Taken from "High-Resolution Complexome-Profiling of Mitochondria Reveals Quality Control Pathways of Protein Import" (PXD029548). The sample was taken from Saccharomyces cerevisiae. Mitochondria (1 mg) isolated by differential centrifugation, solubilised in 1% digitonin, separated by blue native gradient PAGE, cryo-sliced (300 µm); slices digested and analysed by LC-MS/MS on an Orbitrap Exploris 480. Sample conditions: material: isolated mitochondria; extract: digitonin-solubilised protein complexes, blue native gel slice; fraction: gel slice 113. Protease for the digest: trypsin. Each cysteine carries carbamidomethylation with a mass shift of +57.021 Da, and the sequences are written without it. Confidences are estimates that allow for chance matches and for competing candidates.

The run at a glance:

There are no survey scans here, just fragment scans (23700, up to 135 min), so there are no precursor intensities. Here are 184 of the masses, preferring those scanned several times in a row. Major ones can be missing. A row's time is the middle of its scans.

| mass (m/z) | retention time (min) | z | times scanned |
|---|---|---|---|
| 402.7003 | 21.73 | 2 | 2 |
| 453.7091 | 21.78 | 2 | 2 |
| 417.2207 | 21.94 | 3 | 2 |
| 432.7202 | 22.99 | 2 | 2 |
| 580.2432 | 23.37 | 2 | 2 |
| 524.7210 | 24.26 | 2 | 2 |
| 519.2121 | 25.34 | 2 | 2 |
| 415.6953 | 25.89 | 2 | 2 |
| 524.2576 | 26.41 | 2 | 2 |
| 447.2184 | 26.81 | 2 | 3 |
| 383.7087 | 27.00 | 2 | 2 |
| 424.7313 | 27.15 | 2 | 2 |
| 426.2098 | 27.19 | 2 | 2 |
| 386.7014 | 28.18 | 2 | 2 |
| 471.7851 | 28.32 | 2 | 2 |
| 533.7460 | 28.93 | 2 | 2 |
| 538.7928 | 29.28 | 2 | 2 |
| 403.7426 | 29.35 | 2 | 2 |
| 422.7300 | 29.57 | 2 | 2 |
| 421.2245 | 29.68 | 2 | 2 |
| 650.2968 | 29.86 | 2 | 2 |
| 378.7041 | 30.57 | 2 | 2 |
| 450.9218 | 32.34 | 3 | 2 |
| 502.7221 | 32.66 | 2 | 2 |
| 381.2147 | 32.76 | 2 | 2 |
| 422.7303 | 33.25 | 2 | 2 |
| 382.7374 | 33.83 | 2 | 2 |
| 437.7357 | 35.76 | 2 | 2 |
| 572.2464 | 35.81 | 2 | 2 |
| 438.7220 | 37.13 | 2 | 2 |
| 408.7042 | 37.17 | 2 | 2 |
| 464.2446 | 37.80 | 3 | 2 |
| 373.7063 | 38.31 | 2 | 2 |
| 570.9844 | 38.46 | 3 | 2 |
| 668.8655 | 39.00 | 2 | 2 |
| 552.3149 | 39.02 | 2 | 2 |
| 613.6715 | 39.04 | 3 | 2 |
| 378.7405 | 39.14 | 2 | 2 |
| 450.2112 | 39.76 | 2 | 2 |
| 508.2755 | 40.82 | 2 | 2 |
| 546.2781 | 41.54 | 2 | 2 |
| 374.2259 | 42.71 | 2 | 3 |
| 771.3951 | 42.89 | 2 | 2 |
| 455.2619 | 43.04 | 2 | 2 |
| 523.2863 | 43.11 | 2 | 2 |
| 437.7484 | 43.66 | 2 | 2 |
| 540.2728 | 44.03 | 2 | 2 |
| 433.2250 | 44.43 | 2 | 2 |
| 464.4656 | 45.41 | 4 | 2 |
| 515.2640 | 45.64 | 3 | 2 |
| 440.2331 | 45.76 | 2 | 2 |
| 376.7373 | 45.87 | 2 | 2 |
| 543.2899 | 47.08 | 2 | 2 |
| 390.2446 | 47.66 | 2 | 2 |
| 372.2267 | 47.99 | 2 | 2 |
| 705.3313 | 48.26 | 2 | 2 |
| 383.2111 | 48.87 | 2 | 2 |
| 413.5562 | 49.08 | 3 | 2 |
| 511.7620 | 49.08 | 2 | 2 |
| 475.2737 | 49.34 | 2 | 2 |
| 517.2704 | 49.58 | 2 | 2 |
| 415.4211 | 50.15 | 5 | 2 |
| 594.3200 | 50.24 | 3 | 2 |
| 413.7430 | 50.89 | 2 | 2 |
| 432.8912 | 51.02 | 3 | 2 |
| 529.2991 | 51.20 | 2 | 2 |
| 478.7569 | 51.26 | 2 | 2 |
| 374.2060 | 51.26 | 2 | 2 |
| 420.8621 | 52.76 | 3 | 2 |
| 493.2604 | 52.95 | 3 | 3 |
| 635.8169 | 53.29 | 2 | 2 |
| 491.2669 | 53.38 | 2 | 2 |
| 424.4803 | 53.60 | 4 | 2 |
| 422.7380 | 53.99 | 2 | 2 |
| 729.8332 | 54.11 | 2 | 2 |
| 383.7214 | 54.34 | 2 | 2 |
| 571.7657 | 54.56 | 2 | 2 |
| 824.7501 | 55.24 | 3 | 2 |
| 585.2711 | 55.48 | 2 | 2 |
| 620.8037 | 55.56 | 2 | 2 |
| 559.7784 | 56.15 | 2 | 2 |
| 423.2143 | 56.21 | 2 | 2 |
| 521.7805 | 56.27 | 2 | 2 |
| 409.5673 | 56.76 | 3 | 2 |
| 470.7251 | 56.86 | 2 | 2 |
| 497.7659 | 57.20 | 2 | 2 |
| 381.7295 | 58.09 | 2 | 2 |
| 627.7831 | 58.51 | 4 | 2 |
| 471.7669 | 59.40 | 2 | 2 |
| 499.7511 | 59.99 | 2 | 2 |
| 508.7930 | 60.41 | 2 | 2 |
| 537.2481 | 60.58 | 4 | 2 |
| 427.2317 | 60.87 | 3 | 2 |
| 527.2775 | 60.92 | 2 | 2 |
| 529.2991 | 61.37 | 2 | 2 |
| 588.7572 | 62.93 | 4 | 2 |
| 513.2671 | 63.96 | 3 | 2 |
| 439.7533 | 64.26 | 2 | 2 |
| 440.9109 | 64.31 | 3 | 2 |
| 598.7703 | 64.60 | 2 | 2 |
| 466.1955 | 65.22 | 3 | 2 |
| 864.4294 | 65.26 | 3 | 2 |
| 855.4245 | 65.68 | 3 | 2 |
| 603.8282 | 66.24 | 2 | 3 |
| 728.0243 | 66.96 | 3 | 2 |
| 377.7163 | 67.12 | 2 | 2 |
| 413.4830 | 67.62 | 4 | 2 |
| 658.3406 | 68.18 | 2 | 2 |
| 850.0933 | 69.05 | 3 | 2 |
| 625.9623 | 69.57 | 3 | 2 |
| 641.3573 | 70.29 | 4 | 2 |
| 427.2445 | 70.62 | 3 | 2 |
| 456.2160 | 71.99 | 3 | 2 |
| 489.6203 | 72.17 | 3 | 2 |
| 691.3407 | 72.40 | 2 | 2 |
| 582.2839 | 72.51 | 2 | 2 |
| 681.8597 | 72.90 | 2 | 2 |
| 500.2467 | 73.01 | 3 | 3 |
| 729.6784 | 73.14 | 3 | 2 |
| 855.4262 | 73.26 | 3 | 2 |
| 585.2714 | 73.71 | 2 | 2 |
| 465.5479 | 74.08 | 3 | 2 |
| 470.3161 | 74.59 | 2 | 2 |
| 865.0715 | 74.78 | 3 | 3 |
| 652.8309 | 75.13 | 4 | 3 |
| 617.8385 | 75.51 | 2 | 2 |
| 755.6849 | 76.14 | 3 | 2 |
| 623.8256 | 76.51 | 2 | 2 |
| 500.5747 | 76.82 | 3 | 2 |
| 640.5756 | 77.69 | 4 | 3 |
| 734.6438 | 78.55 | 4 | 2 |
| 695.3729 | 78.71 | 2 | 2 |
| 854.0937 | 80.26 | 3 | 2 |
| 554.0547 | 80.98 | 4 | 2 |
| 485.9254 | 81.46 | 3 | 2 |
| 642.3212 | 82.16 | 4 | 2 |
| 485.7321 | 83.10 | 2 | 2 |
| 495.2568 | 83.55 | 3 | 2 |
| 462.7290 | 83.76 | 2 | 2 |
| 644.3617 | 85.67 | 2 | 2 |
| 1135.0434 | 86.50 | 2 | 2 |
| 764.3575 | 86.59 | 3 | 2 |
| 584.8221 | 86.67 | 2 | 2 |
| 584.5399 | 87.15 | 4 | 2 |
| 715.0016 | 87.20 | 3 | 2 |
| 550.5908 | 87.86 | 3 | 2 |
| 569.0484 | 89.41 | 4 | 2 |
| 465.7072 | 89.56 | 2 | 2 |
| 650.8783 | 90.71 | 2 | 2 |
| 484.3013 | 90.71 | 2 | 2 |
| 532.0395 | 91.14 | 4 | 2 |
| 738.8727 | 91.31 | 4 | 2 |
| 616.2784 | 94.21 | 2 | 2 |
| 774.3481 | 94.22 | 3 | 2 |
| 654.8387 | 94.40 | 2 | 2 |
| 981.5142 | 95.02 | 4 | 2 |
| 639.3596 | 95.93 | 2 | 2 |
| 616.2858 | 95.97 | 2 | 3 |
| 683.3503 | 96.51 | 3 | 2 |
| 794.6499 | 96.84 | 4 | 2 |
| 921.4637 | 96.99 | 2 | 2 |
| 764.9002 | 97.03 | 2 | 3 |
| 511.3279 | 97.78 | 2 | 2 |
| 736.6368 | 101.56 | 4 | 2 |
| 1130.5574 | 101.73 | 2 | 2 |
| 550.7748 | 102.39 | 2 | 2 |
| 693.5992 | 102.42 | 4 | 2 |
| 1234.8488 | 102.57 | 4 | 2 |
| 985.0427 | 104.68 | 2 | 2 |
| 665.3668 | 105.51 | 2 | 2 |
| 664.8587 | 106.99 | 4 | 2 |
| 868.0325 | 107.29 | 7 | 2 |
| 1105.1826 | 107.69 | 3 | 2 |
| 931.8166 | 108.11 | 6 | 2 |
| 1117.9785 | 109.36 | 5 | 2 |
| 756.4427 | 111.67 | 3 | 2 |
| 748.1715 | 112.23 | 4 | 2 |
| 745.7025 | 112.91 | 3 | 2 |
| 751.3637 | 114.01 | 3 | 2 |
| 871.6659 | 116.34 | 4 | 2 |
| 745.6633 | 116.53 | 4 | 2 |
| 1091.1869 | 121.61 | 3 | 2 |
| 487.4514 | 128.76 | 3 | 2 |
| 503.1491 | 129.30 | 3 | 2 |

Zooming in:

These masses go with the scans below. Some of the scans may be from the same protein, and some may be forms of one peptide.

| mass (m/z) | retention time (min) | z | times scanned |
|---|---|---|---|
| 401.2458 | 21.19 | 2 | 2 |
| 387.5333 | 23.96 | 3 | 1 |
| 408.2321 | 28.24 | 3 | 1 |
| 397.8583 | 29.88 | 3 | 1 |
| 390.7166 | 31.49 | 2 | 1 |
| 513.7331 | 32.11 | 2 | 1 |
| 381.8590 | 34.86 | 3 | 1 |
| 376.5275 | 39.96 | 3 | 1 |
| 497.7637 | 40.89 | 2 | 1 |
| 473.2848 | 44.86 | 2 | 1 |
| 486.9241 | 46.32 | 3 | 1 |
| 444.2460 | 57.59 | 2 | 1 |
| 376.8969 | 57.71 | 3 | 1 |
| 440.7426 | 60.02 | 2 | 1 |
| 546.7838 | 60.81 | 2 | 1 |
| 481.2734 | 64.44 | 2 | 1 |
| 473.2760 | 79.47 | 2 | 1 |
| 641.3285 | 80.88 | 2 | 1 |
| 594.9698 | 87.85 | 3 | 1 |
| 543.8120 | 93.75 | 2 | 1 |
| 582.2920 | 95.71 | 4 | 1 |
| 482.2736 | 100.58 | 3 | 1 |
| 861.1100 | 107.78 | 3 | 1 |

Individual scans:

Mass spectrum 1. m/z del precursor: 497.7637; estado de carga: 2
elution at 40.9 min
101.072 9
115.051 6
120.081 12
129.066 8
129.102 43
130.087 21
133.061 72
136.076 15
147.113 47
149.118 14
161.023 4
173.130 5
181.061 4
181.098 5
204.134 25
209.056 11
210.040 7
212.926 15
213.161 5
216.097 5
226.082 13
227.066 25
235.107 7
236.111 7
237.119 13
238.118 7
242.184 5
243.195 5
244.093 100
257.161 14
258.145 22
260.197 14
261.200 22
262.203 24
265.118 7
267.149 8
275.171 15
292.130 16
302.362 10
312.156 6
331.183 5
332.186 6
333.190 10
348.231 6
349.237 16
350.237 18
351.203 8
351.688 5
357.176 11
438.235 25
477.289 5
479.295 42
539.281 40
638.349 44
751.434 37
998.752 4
Assignment: DQIVTYQK - 99%
What each peak is:
  101.072 Imm-Q
  129.102 y1-H2O
  130.087 y1-NH3
  136.076 Imm-Y
  147.113 y1
  213.161 int. IV
  216.097 a2
  226.082 b2-H2O
  227.066 b2-NH3
  244.093 b2
  257.161 y2-H2O
  258.145 y2-NH3
  265.118 int. TY
  275.171 y2
  292.130 int. YQ
  357.176 b3
  438.235 y3
  539.281 y4
  638.349 y5
  751.434 y6

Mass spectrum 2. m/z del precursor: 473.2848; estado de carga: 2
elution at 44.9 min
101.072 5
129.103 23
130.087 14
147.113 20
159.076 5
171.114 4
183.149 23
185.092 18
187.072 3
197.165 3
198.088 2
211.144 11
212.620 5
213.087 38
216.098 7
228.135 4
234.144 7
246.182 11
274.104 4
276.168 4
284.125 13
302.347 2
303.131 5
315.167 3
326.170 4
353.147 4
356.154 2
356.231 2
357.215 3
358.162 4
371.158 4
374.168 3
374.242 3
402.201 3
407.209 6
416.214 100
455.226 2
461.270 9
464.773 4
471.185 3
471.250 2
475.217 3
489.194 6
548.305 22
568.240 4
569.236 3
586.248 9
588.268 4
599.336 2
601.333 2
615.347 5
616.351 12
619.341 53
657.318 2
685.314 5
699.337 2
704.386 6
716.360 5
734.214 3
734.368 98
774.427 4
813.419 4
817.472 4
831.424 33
Assignment: KIDELISK - 90%
What each peak is:
  129.103 y1-H2O
  130.087 y1-NH3
  147.113 y1
  234.144 y2
  357.215 b3
  464.773 parent-NH3²⁺
  599.336 b5
  704.386 y6
  817.472 y7

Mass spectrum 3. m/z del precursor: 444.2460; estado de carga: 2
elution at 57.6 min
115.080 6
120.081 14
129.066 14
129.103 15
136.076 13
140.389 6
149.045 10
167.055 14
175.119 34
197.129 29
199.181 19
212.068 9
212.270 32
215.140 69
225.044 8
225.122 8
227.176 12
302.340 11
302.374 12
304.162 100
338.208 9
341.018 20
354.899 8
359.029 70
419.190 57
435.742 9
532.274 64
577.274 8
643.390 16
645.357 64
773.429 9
Assignment: EILLDER - 99%
What each peak is:
  175.119 y1
  199.181 int. IL-CO
  215.140 a2
  225.122 b2-H2O
  227.176 int. IL
  304.162 y2
  338.208 b3-H2O
  419.190 y3
  532.274 y4
  645.357 y5

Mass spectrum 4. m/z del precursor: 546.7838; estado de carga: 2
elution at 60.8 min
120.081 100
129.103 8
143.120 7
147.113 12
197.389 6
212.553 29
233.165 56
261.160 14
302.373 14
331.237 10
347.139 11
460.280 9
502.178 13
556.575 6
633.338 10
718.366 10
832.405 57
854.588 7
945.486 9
Assignment: FLNEEELAK - 99%
What each peak is:
  120.081 Imm-F
  129.103 y1-H2O
  147.113 y1
  233.165 a2
  261.160 b2
  331.237 y3
  460.280 y4
  502.178 int. NEEE
  718.366 y6
  832.405 y7
  945.486 y8

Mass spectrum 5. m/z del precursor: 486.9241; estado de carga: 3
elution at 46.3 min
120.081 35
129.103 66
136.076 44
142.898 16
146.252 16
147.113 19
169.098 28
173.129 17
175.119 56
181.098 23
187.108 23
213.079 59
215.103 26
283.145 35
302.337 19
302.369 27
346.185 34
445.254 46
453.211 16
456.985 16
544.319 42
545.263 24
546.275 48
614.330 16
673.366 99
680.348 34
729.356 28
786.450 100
Assignment: VDESNKLEVVNGR - 99%
What each peak is:
  175.119 y1
  187.108 a2
  215.103 b2
  346.185 y3
  445.254 y4
  544.319 y5
  673.366 y6
  680.348 y12²⁺
  786.450 y7

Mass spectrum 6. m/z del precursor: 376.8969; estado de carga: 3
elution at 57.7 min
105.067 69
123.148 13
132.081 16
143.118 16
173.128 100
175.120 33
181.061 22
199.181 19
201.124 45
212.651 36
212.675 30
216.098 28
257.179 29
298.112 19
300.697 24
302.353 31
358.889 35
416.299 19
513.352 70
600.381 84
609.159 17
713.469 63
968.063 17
Assignment: SQSLLSPLKR - 99%
What each peak is:
  173.128 int. SL-CO
  175.120 y1
  201.124 int. SL
  216.098 b2
  257.179 y4²⁺
  300.697 y5²⁺
  416.299 y3
  513.352 y4
  600.381 y5
  713.469 y6

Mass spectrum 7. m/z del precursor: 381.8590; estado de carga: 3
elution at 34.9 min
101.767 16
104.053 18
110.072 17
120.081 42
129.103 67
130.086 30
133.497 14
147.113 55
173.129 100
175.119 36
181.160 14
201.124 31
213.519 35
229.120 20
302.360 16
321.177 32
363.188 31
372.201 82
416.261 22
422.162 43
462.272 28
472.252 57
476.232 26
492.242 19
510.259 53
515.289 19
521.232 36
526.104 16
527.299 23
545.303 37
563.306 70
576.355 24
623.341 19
Assignment: M[+15.9949]HHVLFSEK - 99%
What each peak is:
  104.053 Imm-M
  110.072 Imm-H
  120.081 Imm-F
  129.103 y1-H2O
  130.086 y1-NH3
  147.113 y1
  363.188 y3
  422.162 b3
  492.242 y4-H2O
  510.259 y4
  521.232 b4
  623.341 y5

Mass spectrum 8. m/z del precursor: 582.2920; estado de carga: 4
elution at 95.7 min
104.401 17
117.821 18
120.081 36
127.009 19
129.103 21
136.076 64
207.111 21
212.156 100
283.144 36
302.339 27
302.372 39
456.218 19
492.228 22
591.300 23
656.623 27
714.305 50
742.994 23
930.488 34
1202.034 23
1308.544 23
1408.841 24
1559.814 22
Assignment: not identified

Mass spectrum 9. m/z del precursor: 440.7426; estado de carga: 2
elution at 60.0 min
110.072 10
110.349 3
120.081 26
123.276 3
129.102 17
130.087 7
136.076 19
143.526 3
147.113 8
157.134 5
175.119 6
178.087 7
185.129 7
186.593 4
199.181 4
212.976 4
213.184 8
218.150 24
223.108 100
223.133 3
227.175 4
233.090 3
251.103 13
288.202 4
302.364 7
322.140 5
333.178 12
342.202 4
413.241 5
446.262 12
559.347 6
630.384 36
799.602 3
Assignment: SYALLDAK - 99%
What each peak is:
  129.102 y1-H2O
  130.087 y1-NH3
  136.076 Imm-Y
  147.113 y1
  157.134 int. AL-CO
  185.129 int. AL
  199.181 int. LL-CO
  218.150 y2
  223.108 a2
  227.175 int. LL
  233.090 b2-H2O
  251.103 b2
  322.140 b3
  333.178 y3
  342.202 int. LLD
  413.241 int. ALLD
  446.262 y4
  559.347 y5
  630.384 y6

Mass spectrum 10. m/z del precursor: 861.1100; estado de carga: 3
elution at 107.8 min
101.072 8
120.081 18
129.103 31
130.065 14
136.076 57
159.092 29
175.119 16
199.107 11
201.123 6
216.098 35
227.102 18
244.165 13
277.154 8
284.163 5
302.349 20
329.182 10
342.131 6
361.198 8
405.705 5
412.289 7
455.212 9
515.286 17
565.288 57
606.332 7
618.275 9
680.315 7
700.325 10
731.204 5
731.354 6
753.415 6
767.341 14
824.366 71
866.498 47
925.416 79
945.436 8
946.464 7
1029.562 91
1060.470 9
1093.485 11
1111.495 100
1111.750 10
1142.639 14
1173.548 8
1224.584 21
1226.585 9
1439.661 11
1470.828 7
Assignment: LGLKPEDLYISQIWTGSDGFWR - 99%
What each peak is:
  101.072 Imm-Q
  120.081 Imm-F
  136.076 Imm-Y
  159.092 Imm-W
  175.119 y1
  199.107 int. PE-CO
  201.123 int. IS
  216.098 int. SQ
  227.102 int. PE
  277.154 int. LY
  329.182 int. ISQ
  342.131 int. PED
  361.198 y2
  412.289 b4
  455.212 int. PEDL
  515.286 b9²⁺
  565.288 y4
  606.332 b11-H2O²⁺
  618.275 int. PEDLY
  680.315 y5
  753.415 b7
  767.341 y6
  824.366 y7
  866.498 b8
  925.416 y8
  1029.562 b9
  1093.485 y9-H2O
  1111.495 y9
  1142.639 b10
  1224.584 y10
  1439.661 y12
  1470.828 b13

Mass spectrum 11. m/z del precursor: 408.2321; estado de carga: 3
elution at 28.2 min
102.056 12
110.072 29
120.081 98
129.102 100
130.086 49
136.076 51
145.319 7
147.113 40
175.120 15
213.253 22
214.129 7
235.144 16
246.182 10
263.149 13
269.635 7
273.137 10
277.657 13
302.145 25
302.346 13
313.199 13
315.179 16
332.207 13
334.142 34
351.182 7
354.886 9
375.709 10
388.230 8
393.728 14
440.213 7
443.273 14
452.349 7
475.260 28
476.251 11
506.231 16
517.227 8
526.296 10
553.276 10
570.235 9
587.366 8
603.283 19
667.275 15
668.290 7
Assignment: RGTKEEIYVK - 99%
What each peak is:
  102.056 Imm-E
  129.102 y1-H2O
  130.086 y1-NH3
  136.076 Imm-Y
  147.113 y1
  214.129 b2
  246.182 y2
  277.657 b5-H2O²⁺
  315.179 b3
  351.182 b6²⁺
  443.273 b4

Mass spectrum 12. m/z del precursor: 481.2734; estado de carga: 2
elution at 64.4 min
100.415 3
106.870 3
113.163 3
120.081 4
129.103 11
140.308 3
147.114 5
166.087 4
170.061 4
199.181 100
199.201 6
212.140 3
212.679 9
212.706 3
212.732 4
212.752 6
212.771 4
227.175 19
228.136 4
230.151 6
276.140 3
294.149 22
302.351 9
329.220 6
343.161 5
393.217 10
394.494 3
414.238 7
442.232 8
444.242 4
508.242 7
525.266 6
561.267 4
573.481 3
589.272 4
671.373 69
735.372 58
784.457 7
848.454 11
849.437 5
Assignment: LLGGLDVM[+15.9949]K - 99%
What each peak is:
  129.103 y1-H2O
  147.114 y1
  199.181 a2
  227.175 b2
  228.136 int. LGG
  230.151 y2-CH4SO
  276.140 y2-H2O
  294.149 y2
  329.220 y3-CH4SO
  343.161 int. GGLD
  393.217 y3
  444.242 y4-CH4SO
  508.242 y4
  671.373 y7-CH4SO
  735.372 y7
  784.457 y8-CH4SO
  848.454 y8

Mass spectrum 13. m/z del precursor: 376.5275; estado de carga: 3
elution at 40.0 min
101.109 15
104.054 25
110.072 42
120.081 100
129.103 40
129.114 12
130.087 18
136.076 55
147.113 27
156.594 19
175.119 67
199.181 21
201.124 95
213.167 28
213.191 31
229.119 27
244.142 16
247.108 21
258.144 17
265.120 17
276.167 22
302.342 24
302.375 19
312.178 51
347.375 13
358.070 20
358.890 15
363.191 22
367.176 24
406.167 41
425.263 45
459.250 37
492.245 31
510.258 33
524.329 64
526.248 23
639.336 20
Compared with scan 7, the neutral mass is about 15.99 Da lighter. Shared peaks include that scan's y1, y3 and y4. Moved by the same mass: that scan's b3 to 406.167.
Assignment: MHHVLFSEK - 99%
What each peak is:
  101.109 Imm-K
  104.054 Imm-M
  110.072 Imm-H
  120.081 Imm-F
  129.103 y1-H2O
  130.087 y1-NH3
  147.113 y1
  258.144 y2-H2O
  312.178 y5²⁺
  363.191 y3
  406.167 b3
  492.245 y4-H2O
  510.258 y4

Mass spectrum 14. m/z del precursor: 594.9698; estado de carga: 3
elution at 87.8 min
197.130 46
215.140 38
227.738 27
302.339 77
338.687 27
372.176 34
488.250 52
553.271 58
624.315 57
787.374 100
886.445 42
Assignment: EIEVLEPSVYAQSYR - 90%
What each peak is:
  215.140 a2
  372.176 b3
  553.271 y4
  624.315 y5
  787.374 y6
  886.445 y7

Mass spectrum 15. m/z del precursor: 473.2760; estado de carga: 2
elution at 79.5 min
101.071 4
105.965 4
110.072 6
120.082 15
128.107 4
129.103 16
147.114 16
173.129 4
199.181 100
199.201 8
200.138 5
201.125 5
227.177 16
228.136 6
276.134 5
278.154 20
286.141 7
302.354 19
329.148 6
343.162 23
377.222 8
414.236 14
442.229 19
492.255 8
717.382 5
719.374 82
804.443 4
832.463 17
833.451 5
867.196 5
Compared with scan 12, this peptide measures about 15.99 Da lighter. The peaks in common include scan 12's b2 and y1. Moved by the same mass: scan 12's y2 to 278.154, y3 to 377.222, y4 to 492.255, y7 to 719.374, y8 to 832.463.
Assignment: LLGGLDVMK - 99%
What each peak is:
  129.103 y1-H2O
  147.114 y1
  199.181 a2
  227.177 b2
  228.136 int. LGG
  278.154 y2
  286.141 int. GLD
  343.162 int. GGLD
  377.222 y3
  492.255 y4
  719.374 y7
  832.463 y8

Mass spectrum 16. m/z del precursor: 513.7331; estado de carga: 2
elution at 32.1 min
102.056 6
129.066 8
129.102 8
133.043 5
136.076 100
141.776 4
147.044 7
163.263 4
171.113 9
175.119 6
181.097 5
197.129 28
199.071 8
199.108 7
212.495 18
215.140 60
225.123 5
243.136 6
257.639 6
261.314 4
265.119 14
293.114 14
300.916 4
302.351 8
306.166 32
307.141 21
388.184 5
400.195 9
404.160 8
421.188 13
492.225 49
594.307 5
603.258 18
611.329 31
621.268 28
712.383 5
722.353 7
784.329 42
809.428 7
Assignment: EIYEANCK - 99%
What each peak is:
  102.056 a1
  129.102 y1-H2O
  133.043 Imm-C(cam)
  136.076 Imm-Y
  215.140 a2
  225.123 b2-H2O
  243.136 b2
  265.119 int. YE-CO
  293.114 int. YE
  307.141 y2
  388.184 b3-H2O
  404.160 y3-NH3
  421.188 y3
  492.225 y4
  603.258 y5-H2O
  621.268 y5
  784.329 y6

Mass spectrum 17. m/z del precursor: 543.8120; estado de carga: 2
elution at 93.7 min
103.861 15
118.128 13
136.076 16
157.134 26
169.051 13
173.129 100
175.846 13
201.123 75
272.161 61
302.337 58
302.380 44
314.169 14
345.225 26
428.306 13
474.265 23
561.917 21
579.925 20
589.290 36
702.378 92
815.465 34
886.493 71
Assignment: SLAILDEIGR - 99%
What each peak is:
  173.129 a2
  201.123 b2
  272.161 b3
  345.225 y3
  474.265 y4
  589.290 y5
  702.378 y6
  815.465 y7
  886.493 y8

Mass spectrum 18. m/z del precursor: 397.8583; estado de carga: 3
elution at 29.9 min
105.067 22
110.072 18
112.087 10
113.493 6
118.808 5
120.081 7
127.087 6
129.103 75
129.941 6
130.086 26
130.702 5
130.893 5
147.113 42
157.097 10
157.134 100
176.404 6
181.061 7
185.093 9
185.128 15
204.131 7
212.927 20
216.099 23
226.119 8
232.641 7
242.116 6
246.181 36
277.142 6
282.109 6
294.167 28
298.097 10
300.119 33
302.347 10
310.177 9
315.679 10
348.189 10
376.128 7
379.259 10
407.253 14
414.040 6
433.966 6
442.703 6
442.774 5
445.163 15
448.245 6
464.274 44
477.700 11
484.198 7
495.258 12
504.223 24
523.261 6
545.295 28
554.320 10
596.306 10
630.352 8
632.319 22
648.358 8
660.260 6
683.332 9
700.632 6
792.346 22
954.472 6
Assignment: AISQCHFSNK - 99%
What each peak is:
  110.072 Imm-H
  120.081 Imm-F
  129.103 y1-H2O
  130.086 y1-NH3
  147.113 y1
  157.134 a2
  185.128 b2
  348.189 y3
  376.128 int. SQC
  495.258 y4
  504.223 y8²⁺
  632.319 y5
  792.346 y6
Likely co-fragmented peptide: RHLGPSPSDVK, charge 3, m/z 398.22; its peaks: y2 246.181, b2 294.167, b3 407.253, y4 448.245, b4 464.274, y5 545.295, b6 648.358

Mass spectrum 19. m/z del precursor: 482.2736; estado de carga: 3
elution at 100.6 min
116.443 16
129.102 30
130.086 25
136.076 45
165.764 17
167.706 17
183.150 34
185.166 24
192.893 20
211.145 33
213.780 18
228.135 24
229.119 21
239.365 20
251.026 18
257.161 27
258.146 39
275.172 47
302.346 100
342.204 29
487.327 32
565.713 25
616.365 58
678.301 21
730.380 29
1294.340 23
Assignment: NEPLYLVELVQK - 90%
What each peak is:
  129.102 y1-H2O
  130.086 y1-NH3
  136.076 Imm-Y
  257.161 y2-H2O
  258.146 y2-NH3
  275.172 y2
  342.204 int. LVE
  487.327 y4
  616.365 y5
  730.380 b6

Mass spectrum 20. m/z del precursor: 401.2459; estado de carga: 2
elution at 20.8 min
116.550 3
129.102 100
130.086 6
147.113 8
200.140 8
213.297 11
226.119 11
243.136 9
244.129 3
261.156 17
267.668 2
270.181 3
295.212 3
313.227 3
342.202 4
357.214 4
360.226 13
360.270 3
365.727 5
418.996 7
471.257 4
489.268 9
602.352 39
Assignment: AKLEVNK - 99%
What each peak is:
  129.102 y1-H2O
  130.086 y1-NH3
  147.113 y1
  200.140 b2
  243.136 int. LE
  244.129 y2-NH3
  261.156 y2
  295.212 b3-H2O
  313.227 b3
  342.202 int. LEV
  357.214 y6-NH3²⁺
  360.226 y3
  365.727 y6²⁺
  471.257 y4-H2O
  489.268 y4
  602.352 y5

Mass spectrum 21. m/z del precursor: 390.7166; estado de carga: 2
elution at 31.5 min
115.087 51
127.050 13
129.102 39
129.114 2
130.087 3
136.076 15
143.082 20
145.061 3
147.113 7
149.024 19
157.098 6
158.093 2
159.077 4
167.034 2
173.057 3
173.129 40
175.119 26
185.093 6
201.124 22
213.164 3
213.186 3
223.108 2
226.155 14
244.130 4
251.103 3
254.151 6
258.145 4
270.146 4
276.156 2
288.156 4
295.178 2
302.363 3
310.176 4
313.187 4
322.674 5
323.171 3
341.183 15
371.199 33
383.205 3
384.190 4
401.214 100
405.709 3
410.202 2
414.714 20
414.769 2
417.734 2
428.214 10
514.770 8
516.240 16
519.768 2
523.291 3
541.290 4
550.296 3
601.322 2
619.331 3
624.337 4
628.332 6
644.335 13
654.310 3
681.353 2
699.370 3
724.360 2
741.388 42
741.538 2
Assignment: GVTGGVYK - 85%; alternatively anything else - 15%
What each peak is:
  129.102 a2
  130.087 y1-NH3
  136.076 Imm-Y
  147.113 y1
  157.098 b2
  258.145 b3
  310.176 y2
  523.291 y5
  624.337 y6
Likely co-fragmented peptide: AASLSPKDPER, charge 3, m/z 390.88; its peaks: b2 143.082, y1 175.119, y3 401.214, y4 516.240, y5 644.335, y6 741.388

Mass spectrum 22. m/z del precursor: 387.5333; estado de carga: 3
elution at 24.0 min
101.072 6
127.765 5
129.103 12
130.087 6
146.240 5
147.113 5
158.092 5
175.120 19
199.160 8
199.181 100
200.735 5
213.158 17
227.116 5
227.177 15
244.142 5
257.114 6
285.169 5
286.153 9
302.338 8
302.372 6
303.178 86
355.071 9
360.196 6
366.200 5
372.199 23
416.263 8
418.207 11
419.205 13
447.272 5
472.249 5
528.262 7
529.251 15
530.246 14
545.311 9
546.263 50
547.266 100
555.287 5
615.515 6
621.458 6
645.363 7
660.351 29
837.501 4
Assignment: SRQPM[+15.9949]ELQR - 99%
What each peak is:
  101.072 Imm-Q
  158.092 y1-NH3
  175.120 y1
  227.116 b2-NH3
  244.142 b2
  285.169 y2-H2O
  286.153 y2-NH3
  303.178 y2
  366.200 parent-CH4SO³⁺
  372.199 b3
  416.263 y3
  545.311 y4

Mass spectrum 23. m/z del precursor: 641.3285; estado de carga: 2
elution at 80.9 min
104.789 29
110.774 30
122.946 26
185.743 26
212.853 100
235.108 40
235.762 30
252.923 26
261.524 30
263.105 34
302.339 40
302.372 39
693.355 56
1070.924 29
Assignment: DFIVNPSFNTK - 60%; alternatively anything else - 40%
What each peak is:
  235.108 a2
  263.105 b2
  693.355 y6

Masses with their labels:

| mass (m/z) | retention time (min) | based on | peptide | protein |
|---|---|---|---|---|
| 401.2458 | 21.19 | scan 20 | AKLEVNK | SPC2 |
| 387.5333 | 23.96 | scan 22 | SRQPM[+15.9949]ELQR | MRX3 |
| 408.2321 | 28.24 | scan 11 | RGTKEEIYVK | SPC2 |
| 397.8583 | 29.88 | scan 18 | AISQCHFSNK | MRPL22 |
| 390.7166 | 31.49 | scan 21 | GVTGGVYK | MRPL22 |
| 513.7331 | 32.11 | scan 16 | EIYEANCK | MRPL22 |
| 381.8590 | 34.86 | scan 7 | M[+15.9949]HHVLFSEK | MRX3 |
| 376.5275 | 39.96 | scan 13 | MHHVLFSEK | MRX3 |
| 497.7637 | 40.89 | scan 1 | DQIVTYQK | SPC2 |
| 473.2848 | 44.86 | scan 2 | KIDELISK | MSH1 |
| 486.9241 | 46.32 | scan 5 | VDESNKLEVVNGR | MSH1 |
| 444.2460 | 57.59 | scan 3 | EILLDER | MSH1 |
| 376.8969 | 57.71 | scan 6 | SQSLLSPLKR | MRPL22 |
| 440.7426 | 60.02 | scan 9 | SYALLDAK | SPC2 |
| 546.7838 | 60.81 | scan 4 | FLNEEELAK | MSH1 |
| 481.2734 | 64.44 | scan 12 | LLGGLDVM[+15.9949]K | MRPL22 |
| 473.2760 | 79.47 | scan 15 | LLGGLDVMK | MRPL22 |
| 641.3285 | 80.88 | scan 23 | DFIVNPSFNTK (uncertain) | MSH1, if the peptide is right |
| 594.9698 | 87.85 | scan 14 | EIEVLEPSVYAQSYR | MRPL22 |
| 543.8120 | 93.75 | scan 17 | SLAILDEIGR | MSH1 |
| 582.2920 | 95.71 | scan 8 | unknown | - |
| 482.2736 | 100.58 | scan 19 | NEPLYLVELVQK | SPC2 |
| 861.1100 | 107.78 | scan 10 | LGLKPEDLYISQIWTGSDGFWR | MRPL22 |

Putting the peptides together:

- Scans 1, 9, 11, 19 and 20: 5 peptides of Signal peptidase complex subunit 2 (SPC2, Q04969). These scans cover residues 35-42, 66-73, 104-113, 119-130 and 142-148 of its 178 residues.
- Scans 2, 3, 4, 5 and 17: 5 peptides of DNA mismatch repair protein MSH1, mitochondrial (MSH1, P25846). These scans cover residues 258-264, 517-525, 627-634, 726-738 and 845-854 of its 959 residues. Scan 23 may belong here too.
- Scans 6, 10, 12, 14, 15, 16, 18 and 21: 7 peptides of Large ribosomal subunit protein uL22m (MRPL22, P53881). These scans cover residues 109-126, 155-169, 183-201, 221-242 and 301-308 of its 309 residues.
- Scans 7, 13 and 22: 2 peptides of MIOREX complex component 3 (MRX3, P38172). These scans cover residues 58-66 and 88-96 of its 270 residues.